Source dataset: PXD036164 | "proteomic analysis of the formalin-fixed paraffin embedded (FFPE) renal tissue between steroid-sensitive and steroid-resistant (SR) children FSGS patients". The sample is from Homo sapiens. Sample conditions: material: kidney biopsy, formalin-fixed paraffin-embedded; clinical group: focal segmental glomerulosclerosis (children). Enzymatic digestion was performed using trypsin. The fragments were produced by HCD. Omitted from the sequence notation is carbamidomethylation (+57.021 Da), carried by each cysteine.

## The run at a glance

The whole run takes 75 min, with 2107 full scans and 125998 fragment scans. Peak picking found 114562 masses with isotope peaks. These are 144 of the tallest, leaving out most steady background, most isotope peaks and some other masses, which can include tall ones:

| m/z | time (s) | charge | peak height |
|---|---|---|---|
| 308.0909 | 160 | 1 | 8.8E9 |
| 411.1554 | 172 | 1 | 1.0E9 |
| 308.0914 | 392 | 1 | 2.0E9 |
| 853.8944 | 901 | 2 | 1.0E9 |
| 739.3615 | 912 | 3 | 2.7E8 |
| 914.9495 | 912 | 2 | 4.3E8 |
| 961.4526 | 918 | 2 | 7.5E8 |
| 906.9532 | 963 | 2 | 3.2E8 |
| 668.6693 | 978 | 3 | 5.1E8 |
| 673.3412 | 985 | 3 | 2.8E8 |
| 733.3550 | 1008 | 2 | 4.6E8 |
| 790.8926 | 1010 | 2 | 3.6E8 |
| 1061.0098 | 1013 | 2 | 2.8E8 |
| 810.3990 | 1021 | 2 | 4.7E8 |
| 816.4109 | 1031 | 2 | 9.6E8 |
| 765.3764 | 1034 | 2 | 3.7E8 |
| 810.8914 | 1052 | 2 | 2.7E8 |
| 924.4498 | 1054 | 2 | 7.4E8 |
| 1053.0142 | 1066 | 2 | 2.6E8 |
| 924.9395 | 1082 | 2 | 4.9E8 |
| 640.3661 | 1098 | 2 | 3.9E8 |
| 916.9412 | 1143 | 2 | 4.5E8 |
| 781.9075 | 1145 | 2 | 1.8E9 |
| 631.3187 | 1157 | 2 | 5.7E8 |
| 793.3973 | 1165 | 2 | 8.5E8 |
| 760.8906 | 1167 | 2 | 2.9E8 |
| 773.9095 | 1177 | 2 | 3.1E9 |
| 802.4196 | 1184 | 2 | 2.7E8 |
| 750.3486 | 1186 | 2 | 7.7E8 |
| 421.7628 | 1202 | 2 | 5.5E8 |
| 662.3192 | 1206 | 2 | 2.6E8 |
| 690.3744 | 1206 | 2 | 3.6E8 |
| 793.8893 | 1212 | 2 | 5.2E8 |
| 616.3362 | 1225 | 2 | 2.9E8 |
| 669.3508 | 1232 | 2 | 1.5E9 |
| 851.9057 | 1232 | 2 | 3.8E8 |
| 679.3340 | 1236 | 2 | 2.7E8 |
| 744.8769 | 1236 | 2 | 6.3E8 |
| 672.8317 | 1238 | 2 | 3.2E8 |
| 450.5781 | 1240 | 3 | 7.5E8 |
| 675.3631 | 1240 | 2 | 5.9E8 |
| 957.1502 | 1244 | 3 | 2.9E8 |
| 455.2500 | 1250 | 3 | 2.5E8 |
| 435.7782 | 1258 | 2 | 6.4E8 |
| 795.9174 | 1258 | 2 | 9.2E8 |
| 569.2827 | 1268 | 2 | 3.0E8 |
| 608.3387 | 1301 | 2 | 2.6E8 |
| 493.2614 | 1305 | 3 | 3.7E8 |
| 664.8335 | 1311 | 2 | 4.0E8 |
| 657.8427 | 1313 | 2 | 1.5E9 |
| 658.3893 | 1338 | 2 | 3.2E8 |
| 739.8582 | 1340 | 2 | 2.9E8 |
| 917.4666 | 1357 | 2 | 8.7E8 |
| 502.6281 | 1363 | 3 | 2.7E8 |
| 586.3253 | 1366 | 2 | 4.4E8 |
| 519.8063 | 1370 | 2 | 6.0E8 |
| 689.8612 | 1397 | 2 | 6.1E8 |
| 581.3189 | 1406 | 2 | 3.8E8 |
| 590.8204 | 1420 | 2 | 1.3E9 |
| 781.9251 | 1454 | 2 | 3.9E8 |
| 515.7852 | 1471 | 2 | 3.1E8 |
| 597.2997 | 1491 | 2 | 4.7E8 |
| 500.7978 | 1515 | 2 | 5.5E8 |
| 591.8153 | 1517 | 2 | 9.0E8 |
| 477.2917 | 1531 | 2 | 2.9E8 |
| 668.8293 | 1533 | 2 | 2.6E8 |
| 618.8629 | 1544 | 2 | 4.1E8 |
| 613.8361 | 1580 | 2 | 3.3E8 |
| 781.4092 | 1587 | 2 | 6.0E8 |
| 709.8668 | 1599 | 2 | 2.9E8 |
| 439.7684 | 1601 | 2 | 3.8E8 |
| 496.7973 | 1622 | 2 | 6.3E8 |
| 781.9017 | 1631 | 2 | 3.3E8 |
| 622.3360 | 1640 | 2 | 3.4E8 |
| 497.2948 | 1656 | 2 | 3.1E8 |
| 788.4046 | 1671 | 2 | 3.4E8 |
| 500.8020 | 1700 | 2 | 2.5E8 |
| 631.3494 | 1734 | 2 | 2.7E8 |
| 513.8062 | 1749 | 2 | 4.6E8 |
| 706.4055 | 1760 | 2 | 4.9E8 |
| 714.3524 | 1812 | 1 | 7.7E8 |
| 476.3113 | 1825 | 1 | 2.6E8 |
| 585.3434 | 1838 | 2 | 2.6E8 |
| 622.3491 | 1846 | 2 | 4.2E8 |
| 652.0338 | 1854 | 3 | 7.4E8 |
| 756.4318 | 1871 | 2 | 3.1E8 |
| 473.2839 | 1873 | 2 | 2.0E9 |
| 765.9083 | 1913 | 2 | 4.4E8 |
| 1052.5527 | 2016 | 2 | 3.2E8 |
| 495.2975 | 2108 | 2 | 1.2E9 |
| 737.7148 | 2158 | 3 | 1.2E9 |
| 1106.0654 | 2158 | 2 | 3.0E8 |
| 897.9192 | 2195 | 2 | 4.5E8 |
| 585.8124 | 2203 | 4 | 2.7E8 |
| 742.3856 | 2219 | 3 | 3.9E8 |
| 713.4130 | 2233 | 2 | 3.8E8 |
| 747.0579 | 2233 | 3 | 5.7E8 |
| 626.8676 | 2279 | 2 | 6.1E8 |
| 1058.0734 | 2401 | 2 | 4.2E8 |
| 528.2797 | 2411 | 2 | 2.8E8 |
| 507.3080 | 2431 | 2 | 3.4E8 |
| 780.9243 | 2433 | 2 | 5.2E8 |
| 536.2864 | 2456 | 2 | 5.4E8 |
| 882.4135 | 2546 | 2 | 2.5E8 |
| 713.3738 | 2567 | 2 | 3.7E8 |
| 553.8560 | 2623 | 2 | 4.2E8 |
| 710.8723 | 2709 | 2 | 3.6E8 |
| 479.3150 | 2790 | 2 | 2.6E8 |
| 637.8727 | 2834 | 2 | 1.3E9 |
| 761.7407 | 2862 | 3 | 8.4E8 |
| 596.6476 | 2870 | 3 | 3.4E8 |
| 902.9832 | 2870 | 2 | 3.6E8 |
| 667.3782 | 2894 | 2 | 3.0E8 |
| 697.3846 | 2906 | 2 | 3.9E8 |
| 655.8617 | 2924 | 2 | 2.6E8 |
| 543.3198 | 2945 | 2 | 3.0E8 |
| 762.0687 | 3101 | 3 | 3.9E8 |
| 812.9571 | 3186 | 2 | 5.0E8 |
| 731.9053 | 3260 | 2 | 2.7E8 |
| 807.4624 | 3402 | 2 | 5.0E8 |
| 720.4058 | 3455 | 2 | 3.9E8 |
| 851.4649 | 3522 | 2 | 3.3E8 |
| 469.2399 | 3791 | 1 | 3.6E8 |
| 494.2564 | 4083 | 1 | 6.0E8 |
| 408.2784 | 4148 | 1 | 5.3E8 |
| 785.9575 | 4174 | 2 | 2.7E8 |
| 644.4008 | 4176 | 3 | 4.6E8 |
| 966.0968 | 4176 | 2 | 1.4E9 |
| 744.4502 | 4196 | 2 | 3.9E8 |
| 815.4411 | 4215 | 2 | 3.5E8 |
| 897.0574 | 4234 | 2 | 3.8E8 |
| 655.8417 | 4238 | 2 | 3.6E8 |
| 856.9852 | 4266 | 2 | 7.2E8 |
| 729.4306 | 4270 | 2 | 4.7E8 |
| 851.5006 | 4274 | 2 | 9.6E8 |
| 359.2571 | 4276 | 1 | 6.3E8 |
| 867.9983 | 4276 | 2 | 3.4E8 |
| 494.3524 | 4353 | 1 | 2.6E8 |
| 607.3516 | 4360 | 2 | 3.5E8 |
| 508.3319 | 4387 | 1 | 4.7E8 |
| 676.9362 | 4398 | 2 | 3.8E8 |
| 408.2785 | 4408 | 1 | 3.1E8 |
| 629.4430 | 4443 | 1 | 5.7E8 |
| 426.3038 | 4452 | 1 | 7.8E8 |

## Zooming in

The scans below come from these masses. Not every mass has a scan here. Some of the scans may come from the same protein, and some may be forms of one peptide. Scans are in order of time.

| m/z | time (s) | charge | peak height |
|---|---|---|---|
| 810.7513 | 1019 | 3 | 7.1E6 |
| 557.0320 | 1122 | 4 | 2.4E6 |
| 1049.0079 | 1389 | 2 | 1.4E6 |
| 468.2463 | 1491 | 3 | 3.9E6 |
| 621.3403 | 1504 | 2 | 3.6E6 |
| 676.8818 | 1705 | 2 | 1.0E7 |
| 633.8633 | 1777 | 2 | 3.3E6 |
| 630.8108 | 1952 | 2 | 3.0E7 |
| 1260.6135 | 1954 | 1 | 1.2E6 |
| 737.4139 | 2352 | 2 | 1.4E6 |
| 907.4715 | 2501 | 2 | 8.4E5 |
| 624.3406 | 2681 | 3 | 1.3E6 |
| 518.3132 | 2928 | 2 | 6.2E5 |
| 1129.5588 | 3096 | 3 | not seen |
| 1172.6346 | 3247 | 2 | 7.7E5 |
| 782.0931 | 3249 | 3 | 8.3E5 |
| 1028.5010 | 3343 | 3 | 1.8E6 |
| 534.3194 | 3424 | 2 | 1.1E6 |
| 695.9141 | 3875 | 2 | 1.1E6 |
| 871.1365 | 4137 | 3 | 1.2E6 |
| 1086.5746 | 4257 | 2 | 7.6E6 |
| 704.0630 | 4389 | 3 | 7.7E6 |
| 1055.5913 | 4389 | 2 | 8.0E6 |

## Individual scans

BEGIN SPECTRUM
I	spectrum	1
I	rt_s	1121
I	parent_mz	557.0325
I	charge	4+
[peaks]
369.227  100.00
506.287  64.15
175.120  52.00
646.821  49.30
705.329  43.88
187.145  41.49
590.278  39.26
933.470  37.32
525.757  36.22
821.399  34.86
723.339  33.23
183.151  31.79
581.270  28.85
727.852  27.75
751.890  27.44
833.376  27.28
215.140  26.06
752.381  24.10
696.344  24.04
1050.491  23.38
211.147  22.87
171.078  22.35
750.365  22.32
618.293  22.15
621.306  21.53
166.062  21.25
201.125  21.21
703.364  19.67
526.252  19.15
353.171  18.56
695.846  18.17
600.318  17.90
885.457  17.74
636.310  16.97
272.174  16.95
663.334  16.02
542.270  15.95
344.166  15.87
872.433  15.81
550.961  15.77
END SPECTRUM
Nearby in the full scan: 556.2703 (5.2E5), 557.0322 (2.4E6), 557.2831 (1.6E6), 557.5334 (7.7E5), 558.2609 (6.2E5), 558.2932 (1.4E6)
Assigned peaks: 175.12 = y1 +R; 272.17 = y2 +P; 369.23 = y3 +P; 506.29 = y4 +H; 750.37 = y6 +ED; 821.40 = y7 +A; 1050.49 = y9 +TQ; 525.76 = y9(2+); 590.28 = y10(2+) +E; 646.82 = y11(2+) +L; 703.36 = y12(2+) +L; 751.89 = y13(2+) +P; 636.31 = b5; 723.34 = b6 +S; 933.47 = b8 +PL; 581.27 = y10-18(2+); 618.29 = b5-18; 705.33 = b6-18; 353.17 = b6-18(2+); 183.15 = PL-28 internal; 211.15 = PL internal
Interpretation: KDYQTSPLLETQAEDHPPR (prob. 99%)

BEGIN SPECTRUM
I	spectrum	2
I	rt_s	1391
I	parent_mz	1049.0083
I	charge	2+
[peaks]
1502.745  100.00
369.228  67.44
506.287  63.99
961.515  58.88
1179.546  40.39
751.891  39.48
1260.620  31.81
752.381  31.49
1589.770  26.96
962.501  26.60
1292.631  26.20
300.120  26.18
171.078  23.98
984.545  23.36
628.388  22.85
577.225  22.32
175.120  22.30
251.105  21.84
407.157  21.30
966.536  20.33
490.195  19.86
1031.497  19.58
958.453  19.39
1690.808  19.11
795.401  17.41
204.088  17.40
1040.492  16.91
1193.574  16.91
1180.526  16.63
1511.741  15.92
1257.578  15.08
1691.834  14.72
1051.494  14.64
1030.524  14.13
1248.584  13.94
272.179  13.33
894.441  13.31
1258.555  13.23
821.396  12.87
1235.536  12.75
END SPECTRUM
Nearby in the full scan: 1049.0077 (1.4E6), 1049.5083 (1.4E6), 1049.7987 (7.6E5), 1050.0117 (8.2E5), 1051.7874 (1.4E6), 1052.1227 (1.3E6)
Against scan 1, this peptide measures about 128.10 Da lighter. The peaks in common include scan 1's y1, y2, y3, y4, y7 and y13(2+).
Assigned peaks: 175.12 = y1 +R; 272.18 = y2 +P; 369.23 = y3 +P; 506.29 = y4 +H; 821.40 = y7 +AED; 1179.55 = y10 +ETQ; 1292.63 = y11 +L; 1502.75 = y13 +PL; 751.89 = y13(2+); 1589.77 = y14 +S; 795.40 = y14(2+); 407.16 = b3 +DYQ; 490.20 = b4-18; 577.23 = b5-18; 251.11 = a2; 1040.49 = prec-17(2+)
Interpretation: DYQTSPLLETQAEDHPPR (prob. 99%)

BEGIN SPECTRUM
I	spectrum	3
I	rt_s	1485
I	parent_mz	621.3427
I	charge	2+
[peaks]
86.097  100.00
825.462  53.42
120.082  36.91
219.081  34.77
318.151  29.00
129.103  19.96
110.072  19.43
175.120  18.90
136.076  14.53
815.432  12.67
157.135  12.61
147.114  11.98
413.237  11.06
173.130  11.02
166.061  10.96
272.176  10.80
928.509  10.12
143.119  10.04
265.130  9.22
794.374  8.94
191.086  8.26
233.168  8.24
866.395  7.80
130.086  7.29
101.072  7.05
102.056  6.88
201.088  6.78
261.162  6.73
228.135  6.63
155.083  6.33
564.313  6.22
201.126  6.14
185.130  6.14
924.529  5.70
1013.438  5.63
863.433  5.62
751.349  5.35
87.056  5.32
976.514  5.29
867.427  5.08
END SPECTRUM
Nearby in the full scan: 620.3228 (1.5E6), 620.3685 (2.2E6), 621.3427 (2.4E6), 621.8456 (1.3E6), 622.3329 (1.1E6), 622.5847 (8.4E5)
Assigned peaks: 175.12 = y1 +R; 272.18 = y2 +P; 825.46 = y8; 413.24 = y8(2+); 924.53 = y9 +V; 219.08 = b2 +SM; 318.15 = b3 +V; 191.09 = a2; 155.08 = PG internal; 86.10 = imm. L/I; 87.06 = imm. N
Interpretation: SMVVPGNATIPR (prob. 90%)

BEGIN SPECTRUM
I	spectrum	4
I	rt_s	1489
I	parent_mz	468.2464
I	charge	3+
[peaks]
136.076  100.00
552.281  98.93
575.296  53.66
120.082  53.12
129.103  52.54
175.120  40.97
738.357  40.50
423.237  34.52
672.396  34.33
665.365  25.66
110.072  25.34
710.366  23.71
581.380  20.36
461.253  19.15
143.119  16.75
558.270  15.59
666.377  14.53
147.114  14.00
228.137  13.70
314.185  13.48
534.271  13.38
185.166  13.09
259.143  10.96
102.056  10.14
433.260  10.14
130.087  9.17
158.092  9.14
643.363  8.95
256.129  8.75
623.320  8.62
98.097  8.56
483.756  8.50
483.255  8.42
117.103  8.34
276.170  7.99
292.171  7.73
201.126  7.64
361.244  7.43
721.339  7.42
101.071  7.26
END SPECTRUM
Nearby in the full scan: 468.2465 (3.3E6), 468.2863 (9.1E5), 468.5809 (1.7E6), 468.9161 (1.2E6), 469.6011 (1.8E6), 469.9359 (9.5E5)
Assigned peaks: 175.12 = y1 +R; 276.17 = y2 +T; 423.24 = y3 +F; 552.28 = y4 +E; 665.37 = y5 +I; 314.19 = b3 +K[+14.0157]GN; 461.25 = b4 +F; 575.30 = b5 +N; 738.36 = b6 +Y; 158.09 = y1-17; 259.14 = y2-17; 534.27 = y4-18; 558.27 = b5-17; 721.34 = b6-17; 433.26 = a4; 710.37 = a6; 102.06 = imm. E; 120.08 = imm. F; 136.08 = imm. Y
Interpretation: K[+14.0157]GNFNYIEFTR (prob. 80%)

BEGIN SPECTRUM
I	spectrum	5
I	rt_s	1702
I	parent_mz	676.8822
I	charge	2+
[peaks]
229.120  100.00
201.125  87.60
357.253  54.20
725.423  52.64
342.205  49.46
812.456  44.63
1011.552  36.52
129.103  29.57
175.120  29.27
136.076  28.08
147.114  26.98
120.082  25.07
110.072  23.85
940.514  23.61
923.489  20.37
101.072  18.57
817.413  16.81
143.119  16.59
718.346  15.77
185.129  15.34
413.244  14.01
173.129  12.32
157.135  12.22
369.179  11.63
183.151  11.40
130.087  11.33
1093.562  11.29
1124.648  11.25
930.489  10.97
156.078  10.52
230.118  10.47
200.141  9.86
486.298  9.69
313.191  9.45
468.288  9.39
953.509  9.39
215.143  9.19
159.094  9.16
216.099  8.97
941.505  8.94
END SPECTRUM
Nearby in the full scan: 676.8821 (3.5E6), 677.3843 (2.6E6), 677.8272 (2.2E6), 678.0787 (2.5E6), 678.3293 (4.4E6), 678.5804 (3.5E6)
Assigned peaks: 147.11 = y1 +K; 357.25 = y3 +PL; 486.30 = y4 +E; 725.42 = y7 +PAA; 812.46 = y8 +S; 940.51 = y9 +Q; 1011.55 = y10 +A; 1124.65 = y11 +L; 229.12 = b2 +DI; 342.21 = b3 +L; 413.24 = b4 +A; 1093.56 = b11; 129.10 = y1-18; 130.09 = y1-17; 468.29 = y4-18; 923.49 = y9-17; 201.13 = a2; 157.14 = LA-28 internal; 185.13 = LA internal; 216.10 = QS internal; 313.19 = LAQ internal; 369.18 = PAAE internal; 101.07 = imm. Q
Interpretation: DILAQSPAAEPLK (prob. 99%)

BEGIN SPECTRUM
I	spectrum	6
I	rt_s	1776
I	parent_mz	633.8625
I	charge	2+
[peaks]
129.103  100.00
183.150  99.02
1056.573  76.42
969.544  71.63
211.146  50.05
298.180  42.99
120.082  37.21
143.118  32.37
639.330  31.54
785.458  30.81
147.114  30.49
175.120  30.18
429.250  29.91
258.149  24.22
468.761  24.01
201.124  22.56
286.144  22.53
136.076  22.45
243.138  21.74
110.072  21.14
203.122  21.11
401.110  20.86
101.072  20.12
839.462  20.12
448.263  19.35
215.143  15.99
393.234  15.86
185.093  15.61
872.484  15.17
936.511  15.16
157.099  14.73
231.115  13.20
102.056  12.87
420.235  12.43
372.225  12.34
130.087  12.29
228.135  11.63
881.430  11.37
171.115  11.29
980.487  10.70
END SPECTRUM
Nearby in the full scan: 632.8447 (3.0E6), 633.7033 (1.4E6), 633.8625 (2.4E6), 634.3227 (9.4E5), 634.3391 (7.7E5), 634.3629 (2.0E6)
Assigned peaks: 175.12 = y1 +R; 785.46 = y7; 393.23 = y7(2+); 872.48 = y8 +S; 969.54 = y9 +P; 1056.57 = y10 +S; 211.15 = b2 +PI; 298.18 = b3 +S; 183.15 = a2; 102.06 = imm. E
Interpretation: PISPSPSAILER (prob. 85%)

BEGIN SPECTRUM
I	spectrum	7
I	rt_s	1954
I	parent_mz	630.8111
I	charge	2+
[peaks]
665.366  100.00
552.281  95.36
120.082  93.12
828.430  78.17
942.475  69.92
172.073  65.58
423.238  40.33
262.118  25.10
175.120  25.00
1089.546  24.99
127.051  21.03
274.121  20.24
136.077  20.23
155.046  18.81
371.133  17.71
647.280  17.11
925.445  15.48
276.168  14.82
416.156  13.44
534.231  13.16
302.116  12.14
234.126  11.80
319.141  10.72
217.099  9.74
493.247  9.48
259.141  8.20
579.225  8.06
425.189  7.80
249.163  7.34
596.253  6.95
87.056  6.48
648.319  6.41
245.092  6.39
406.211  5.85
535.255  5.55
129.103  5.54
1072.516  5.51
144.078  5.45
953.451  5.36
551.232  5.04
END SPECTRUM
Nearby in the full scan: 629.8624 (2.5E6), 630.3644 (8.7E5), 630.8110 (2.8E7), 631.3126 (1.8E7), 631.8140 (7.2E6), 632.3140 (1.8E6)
Assigned peaks: 175.12 = y1 +R; 276.17 = y2 +T; 423.24 = y3 +F; 552.28 = y4 +E; 665.37 = y5 +I; 828.43 = y6 +Y; 942.48 = y7 +N; 1089.55 = y8 +F; 172.07 = b2 +GN; 319.14 = b3 +F; 596.25 = b5 +NY; 259.14 = y2-17; 406.21 = y3-17; 535.26 = y4-17; 925.45 = y7-17; 1072.52 = y8-17; 155.05 = b2-17; 302.12 = b3-17; 416.16 = b4-17; 579.23 = b5-17; 144.08 = a2; 234.13 = NF-28 internal; 262.12 = NF internal; 87.06 = imm. N; 120.08 = imm. F; 136.08 = imm. Y
Interpretation: GNFNYIEFTR (prob. 99%)

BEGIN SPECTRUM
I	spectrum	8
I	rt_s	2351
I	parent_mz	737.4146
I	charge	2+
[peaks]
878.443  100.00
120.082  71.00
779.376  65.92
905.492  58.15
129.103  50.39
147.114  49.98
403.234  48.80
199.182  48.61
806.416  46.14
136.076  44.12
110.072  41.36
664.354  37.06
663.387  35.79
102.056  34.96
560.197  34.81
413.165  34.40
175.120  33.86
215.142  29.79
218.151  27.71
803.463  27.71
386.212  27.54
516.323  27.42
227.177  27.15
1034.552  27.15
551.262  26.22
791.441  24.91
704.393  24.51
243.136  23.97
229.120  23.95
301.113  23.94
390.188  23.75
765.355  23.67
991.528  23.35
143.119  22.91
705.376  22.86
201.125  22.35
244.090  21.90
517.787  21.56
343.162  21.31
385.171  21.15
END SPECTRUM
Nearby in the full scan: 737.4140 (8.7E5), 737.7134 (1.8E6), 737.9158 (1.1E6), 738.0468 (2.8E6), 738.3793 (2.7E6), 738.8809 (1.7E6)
Assigned peaks: 175.12 = y1 +R; 386.21 = y3 +PN; 705.38 = y6 +TFA; 806.42 = y7 +T; 905.49 = y8 +V; 227.18 = b2 +LI; 199.18 = a2; 343.16 = ENV internal; 102.06 = imm. E; 120.08 = imm. F
Interpretation: LIENVVTTFAPNR (prob. 99%)

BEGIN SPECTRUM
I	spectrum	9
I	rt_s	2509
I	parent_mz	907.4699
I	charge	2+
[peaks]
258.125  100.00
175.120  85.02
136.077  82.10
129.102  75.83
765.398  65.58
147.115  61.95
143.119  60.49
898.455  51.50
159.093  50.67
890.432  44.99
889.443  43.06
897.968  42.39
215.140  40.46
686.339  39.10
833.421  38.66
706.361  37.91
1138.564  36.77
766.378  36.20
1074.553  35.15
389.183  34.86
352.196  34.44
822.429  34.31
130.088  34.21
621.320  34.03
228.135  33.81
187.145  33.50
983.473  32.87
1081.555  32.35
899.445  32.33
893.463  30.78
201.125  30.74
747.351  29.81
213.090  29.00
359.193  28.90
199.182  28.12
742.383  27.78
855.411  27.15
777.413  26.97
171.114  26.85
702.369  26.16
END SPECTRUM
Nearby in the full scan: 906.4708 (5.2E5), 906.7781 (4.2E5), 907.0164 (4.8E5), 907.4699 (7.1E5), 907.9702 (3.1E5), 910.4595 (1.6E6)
Assigned peaks: 147.12 = y1 +K; 765.40 = y7; 822.43 = y8 +G; 893.46 = y9 +A; 1138.56 = y12 +TGS; 258.13 = b2 +AW; 129.10 = y1-18; 130.09 = y1-17; 898.46 = prec-18(2+); 159.09 = imm. W
Interpretation: AWITGFTGSAGTAVVTM[+15.9949]K (prob. 90%)

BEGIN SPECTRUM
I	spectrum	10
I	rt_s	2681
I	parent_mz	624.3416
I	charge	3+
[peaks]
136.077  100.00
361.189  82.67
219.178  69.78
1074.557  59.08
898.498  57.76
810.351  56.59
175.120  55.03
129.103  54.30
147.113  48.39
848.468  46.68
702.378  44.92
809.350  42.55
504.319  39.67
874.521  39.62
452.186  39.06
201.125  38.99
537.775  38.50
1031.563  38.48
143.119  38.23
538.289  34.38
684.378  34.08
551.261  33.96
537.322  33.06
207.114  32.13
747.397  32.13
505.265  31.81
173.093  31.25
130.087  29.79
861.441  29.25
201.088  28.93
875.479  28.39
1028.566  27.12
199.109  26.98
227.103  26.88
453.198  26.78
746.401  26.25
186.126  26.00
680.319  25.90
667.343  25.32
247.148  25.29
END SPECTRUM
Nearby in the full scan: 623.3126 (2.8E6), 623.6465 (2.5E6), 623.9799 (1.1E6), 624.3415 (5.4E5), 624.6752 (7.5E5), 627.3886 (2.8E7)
Assigned peaks: 147.11 = y1 +K; 504.32 = y4 +PIF; 848.47 = y8; 1074.56 = y10 +PE; 537.78 = y10(2+); 684.38 = b6; 129.10 = y1-18; 130.09 = y1-17; 667.34 = b6-17
Interpretation: NTQIQVLPEGGETPIFK (prob. 90%)

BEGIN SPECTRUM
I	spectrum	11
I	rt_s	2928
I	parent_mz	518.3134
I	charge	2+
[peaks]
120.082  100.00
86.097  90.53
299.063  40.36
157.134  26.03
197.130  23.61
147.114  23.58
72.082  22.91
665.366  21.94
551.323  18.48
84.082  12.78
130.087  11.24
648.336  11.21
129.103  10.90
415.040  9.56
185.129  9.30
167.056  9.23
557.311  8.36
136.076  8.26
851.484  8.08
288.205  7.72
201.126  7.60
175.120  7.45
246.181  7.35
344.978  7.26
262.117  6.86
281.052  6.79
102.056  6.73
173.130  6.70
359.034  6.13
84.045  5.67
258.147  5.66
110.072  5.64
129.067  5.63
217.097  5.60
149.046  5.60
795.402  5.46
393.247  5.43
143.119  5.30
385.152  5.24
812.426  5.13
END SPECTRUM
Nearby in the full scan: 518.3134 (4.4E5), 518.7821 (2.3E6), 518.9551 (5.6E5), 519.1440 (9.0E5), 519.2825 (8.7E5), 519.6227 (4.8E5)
Assigned peaks: 147.11 = y1 +K; 851.48 = y7; 185.13 = b2 +AL; 129.10 = y1-18; 130.09 = y1-17; 157.13 = a2; 84.08 = imm. K-17; 86.10 = imm. L/I; 136.08 = imm. Y
Interpretation: ALDLSLYLK (prob. 90%)

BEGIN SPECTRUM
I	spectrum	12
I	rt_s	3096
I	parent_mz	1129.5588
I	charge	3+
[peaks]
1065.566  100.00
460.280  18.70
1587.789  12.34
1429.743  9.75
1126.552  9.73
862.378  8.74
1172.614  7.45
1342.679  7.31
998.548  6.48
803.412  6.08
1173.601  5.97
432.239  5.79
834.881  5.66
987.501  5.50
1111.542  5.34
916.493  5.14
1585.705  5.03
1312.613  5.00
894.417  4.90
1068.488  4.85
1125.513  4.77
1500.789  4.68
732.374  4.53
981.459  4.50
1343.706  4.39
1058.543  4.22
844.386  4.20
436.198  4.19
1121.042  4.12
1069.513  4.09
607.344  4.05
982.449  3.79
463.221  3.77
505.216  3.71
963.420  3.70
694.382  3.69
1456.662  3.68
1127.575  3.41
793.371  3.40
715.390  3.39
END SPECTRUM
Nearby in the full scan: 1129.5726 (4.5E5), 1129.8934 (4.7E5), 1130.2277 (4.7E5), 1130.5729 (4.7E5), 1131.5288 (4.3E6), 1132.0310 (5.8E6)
Assigned peaks: 732.37 = y6; 803.41 = y7 +A; 916.49 = y8 +L; 1172.61 = y11 +NAA; 1429.74 = y14 +SGL; 715.39 = y14(2+); 1500.79 = y15 +A; 894.42 = b7; 981.46 = b8 +S; 1068.49 = b9 +S; 1125.51 = b10 +G; 1456.66 = b13 +PSF; 1585.71 = b14 +E; 834.88 = b15-18(2+)
Interpretation: FRGEEQFSSGPSFETISASGLNAALAHYSPTK (prob. 90%)

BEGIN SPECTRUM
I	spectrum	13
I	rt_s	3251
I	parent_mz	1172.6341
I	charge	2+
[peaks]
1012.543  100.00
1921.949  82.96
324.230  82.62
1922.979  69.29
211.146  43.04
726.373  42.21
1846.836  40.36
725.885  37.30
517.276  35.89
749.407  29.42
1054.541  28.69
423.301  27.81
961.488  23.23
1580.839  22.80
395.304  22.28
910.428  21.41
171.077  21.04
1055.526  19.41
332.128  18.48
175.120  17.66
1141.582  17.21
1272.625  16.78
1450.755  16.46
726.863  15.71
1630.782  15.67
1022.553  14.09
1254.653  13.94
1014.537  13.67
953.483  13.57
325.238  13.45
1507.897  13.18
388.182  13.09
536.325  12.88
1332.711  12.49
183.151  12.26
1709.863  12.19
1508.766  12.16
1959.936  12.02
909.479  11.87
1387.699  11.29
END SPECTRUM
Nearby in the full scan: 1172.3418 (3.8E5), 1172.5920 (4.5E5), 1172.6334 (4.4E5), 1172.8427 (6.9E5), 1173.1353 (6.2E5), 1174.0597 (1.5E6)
Assigned peaks: 175.12 = y1 +R; 517.28 = y5; 1012.54 = y10; 1141.58 = y11 +E; 1254.65 = y12 +L; 1580.84 = y16; 1709.86 = y17 +E; 1921.95 = y19 +PD; 961.49 = y19(2+); 211.15 = b2 +PL; 324.23 = b3 +L; 423.30 = b4 +V; 1332.71 = b13; 183.15 = a2; 395.30 = a4
Interpretation: PLLVPDEGPTALEPPTSIPSASR (prob. 90%)

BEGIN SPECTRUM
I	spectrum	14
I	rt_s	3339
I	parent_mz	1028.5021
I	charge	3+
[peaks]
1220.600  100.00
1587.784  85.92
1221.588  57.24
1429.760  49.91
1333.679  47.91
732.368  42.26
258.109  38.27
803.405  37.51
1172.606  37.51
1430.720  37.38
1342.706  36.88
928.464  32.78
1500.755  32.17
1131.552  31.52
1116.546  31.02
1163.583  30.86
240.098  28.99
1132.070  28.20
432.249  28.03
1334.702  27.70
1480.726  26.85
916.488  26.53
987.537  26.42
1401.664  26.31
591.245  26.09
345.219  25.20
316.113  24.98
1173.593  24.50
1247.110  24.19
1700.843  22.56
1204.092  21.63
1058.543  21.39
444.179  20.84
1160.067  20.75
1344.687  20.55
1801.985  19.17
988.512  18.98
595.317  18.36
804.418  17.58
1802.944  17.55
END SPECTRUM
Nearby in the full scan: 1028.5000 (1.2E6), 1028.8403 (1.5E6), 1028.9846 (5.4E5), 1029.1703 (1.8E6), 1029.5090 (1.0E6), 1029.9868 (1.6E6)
Against scan 12, this peptide measures about 303.17 Da lighter. The peaks in common include scan 12's y6, y7, y8, y11 and y14. Moved by the same mass: scan 12's b7 to 591.25 (b5 here).
Assigned peaks: 345.22 = y3 +PTK; 432.25 = y4 +S; 595.32 = y5 +Y; 732.37 = y6 +H; 803.41 = y7 +A; 916.49 = y8 +L; 987.54 = y9 +A; 1058.54 = y10 +A; 1172.61 = y11 +N; 1342.71 = y13 +GL; 1429.76 = y14 +S; 1500.76 = y15 +A; 1587.78 = y16 +S; 1131.55 = y22(2+); 1160.07 = y23(2+) +G; 1247.11 = y25(2+) +SS; 316.11 = b3 +GEE; 444.18 = b4 +Q; 591.25 = b5 +F; 240.10 = EQ-18 internal; 258.11 = EQ internal
Interpretation: GEEQFSSGPSFETISASGLNAALAHYSPTK (prob. 99%)

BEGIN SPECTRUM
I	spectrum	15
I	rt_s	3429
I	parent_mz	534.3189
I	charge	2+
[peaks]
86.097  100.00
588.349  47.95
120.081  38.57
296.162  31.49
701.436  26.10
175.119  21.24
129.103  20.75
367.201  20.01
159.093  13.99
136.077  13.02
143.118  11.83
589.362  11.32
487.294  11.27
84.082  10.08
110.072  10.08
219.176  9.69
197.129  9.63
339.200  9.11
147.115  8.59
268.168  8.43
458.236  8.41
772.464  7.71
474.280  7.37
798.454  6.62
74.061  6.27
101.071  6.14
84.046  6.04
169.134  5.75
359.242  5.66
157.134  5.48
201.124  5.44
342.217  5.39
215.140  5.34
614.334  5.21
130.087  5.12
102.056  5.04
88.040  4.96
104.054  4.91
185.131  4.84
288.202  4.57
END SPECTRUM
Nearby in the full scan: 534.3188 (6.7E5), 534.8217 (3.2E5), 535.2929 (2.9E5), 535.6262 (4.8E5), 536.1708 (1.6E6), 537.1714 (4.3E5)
Assigned peaks: 175.12 = y1 +R; 288.20 = y2 +I; 359.24 = y3 +A; 487.29 = y4 +Q; 588.35 = y5 +T; 701.44 = y6 +L; 772.46 = y7 +A; 296.16 = b3 +[-17.0265]-QLA; 367.20 = b4 +A; 342.22 = y3-17; 84.05 = a1; 197.13 = a2; 268.17 = a3; 157.13 = LA-28 internal; 185.13 = LA internal; 215.14 = LT internal; 74.06 = imm. T; 86.10 = imm. L/I; 101.07 = imm. Q
Interpretation: [-17.0265]-QLAALTQAIR (prob. 99%)

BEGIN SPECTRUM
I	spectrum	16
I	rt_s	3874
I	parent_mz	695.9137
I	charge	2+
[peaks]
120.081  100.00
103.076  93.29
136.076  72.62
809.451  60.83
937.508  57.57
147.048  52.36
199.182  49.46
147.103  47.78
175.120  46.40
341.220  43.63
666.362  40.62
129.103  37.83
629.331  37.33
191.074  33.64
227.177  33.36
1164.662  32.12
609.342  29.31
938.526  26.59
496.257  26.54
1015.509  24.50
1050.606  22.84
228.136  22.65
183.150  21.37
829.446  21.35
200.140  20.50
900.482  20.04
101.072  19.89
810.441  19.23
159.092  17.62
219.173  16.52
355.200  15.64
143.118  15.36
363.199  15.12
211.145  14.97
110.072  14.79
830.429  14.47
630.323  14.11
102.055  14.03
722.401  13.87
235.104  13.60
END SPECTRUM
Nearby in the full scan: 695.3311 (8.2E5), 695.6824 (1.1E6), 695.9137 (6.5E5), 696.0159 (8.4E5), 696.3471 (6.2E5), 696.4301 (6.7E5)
Assigned peaks: 175.12 = y1 +R; 363.20 = y3 +TS; 609.34 = y5 +FV; 809.45 = y7 +SL; 937.51 = y8 +Q; 1050.61 = y9 +L; 1164.66 = y10 +N; 227.18 = b2 +LL; 341.22 = b3 +N; 199.18 = a2; 101.07 = imm. Q; 120.08 = imm. F
Interpretation: LLNLQSLFVTSR (prob. 99%)

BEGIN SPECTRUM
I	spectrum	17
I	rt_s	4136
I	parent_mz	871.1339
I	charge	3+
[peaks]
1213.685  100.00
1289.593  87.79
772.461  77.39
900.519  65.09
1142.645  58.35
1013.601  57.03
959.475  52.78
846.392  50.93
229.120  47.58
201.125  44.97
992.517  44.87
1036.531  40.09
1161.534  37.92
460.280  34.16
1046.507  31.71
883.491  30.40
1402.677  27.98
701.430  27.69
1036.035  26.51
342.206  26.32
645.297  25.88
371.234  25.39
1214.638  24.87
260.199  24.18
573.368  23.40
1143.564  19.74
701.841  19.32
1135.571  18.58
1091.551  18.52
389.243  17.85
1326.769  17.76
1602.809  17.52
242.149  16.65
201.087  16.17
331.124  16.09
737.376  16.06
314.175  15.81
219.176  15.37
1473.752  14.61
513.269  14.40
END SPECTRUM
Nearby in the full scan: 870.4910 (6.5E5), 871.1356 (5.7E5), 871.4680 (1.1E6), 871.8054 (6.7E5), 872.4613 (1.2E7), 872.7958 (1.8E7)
Assigned peaks: 992.52 = y18(2+); 1036.04 = y19(2+) +S; 1135.57 = y21(2+) +AQ; 229.12 = b2 +DI; 342.21 = b3 +L; 1091.55 = y20-17(2+); 201.13 = a2; 1036.53 = y19(2+) iso1
Interpretation: DILAQSPAAEPLK[+14.0157]NIGNLFEEAEK (prob. 15%) or DILAQSPAAE[+14.0157]PLKNIGNLFEEAEK (prob. 5%) or DILAQSPAAEPLKNIGNLFEE[+14.0157]AEK (prob. 5%) or DILAQSPAAEPLKNIGNLFEEAE[+14.0157]K (prob. 5%)
Too few site-determining ions to place the modification firmly.

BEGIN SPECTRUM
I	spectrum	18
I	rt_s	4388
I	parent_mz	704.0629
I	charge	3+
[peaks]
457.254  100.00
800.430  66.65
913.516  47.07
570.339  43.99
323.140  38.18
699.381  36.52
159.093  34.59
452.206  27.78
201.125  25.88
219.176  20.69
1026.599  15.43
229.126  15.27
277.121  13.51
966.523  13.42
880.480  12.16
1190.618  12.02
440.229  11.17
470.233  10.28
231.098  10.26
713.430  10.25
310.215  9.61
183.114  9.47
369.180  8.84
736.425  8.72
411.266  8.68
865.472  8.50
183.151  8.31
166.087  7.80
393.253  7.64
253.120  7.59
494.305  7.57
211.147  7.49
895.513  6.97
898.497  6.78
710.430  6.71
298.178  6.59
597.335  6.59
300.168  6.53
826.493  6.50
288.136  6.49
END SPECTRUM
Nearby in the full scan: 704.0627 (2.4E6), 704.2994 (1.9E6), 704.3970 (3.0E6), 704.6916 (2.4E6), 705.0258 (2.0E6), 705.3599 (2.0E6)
Assigned peaks: 457.25 = y5; 570.34 = y6 +I; 699.38 = y7 +E; 800.43 = y8 +T; 913.52 = y9 +L; 1026.60 = y10 +L; 898.50 = b9; 440.23 = y5-17; 369.18 = b4-18; 880.48 = b9-18; 201.13 = a2; 183.15 = PI-28 internal; 211.15 = PI internal; 231.10 = TE internal; 288.14 = TW internal; 310.22 = PIV internal; 710.43 = PIVTWL internal; 159.09 = imm. W
Interpretation: EVGTTPIVTWLLTEIPAGGR (prob. 90%)

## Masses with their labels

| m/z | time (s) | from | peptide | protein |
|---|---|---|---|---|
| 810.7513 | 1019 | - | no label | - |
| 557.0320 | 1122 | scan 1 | KDYQTSPLLETQAEDHPPR | SCIN |
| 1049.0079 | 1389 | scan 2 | DYQTSPLLETQAEDHPPR | SCIN |
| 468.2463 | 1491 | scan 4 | K[+14.0157]GNFNYIEFTR (uncertain) | MYL12A (or a close relative), if the peptide is right |
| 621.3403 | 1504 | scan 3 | SMVVPGNATIPR | KIAA1217 |
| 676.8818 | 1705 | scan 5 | DILAQSPAAEPLK | LAMB1 |
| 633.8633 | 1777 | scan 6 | PISPSPSAILER | KIAA1217 |
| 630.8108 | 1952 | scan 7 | GNFNYIEFTR | MYL12A (or a close relative) |
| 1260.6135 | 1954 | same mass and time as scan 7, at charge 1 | GNFNYIEFTR | MYL12A (or a close relative) |
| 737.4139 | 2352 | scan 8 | LIENVVTTFAPNR | LAMB1 |
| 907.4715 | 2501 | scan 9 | AWITGFTGSAGTAVVTM[+15.9949]K | XPNPEP2 |
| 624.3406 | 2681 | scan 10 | NTQIQVLPEGGETPIFK | SCIN |
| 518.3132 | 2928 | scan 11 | ALDLSLYLK | ERAP1 |
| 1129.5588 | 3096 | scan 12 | FRGEEQFSSGPSFETISASGLNAALAHYSPTK | XPNPEP2 |
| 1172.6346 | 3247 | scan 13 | PLLVPDEGPTALEPPTSIPSASR | KIAA1217 |
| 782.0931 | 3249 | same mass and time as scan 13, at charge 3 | PLLVPDEGPTALEPPTSIPSASR | KIAA1217 |
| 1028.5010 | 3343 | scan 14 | GEEQFSSGPSFETISASGLNAALAHYSPTK | XPNPEP2 |
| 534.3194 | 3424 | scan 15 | [-17.0265]-QLAALTQAIR | KIAA1217 |
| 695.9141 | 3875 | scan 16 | LLNLQSLFVTSR | CLCNKA |
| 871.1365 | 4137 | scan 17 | DILAQSPAAEPLK[+14.0157]NIGNLFEEAEK (only a guess) | LAMB1, if the peptide is right |
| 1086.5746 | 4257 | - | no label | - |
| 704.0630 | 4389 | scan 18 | EVGTTPIVTWLLTEIPAGGR | XPNPEP2 |
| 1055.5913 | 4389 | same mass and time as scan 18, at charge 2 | EVGTTPIVTWLLTEIPAGGR | XPNPEP2 |

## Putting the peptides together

- Scans 1, 2 and 10: 3 peptides of Scinderin (SCIN, Q9Y6U3). These scans cover residues 325-341 and 597-615 of its 715 residues.
- Scans 3, 6, 13 and 15: 4 peptides of Sickle tail protein homolog (KIAA1217, Q5T5P2). These scans cover residues 337-348, 359-370, 1581-1590 and 1714-1736 of its 1943 residues.
- Scans 5 and 8: 2 peptides of Laminin subunit beta-1 (LAMB1, P07942). These scans cover residues 95-107 and 1232-1244 of its 1786 residues. Scan 17 may belong here too.
- Scans 9, 12, 14 and 18: 4 peptides of Xaa-Pro aminopeptidase 2 (XPNPEP2, O43895). These scans cover residues 90-107, 134-153 and 404-435 of its 674 residues.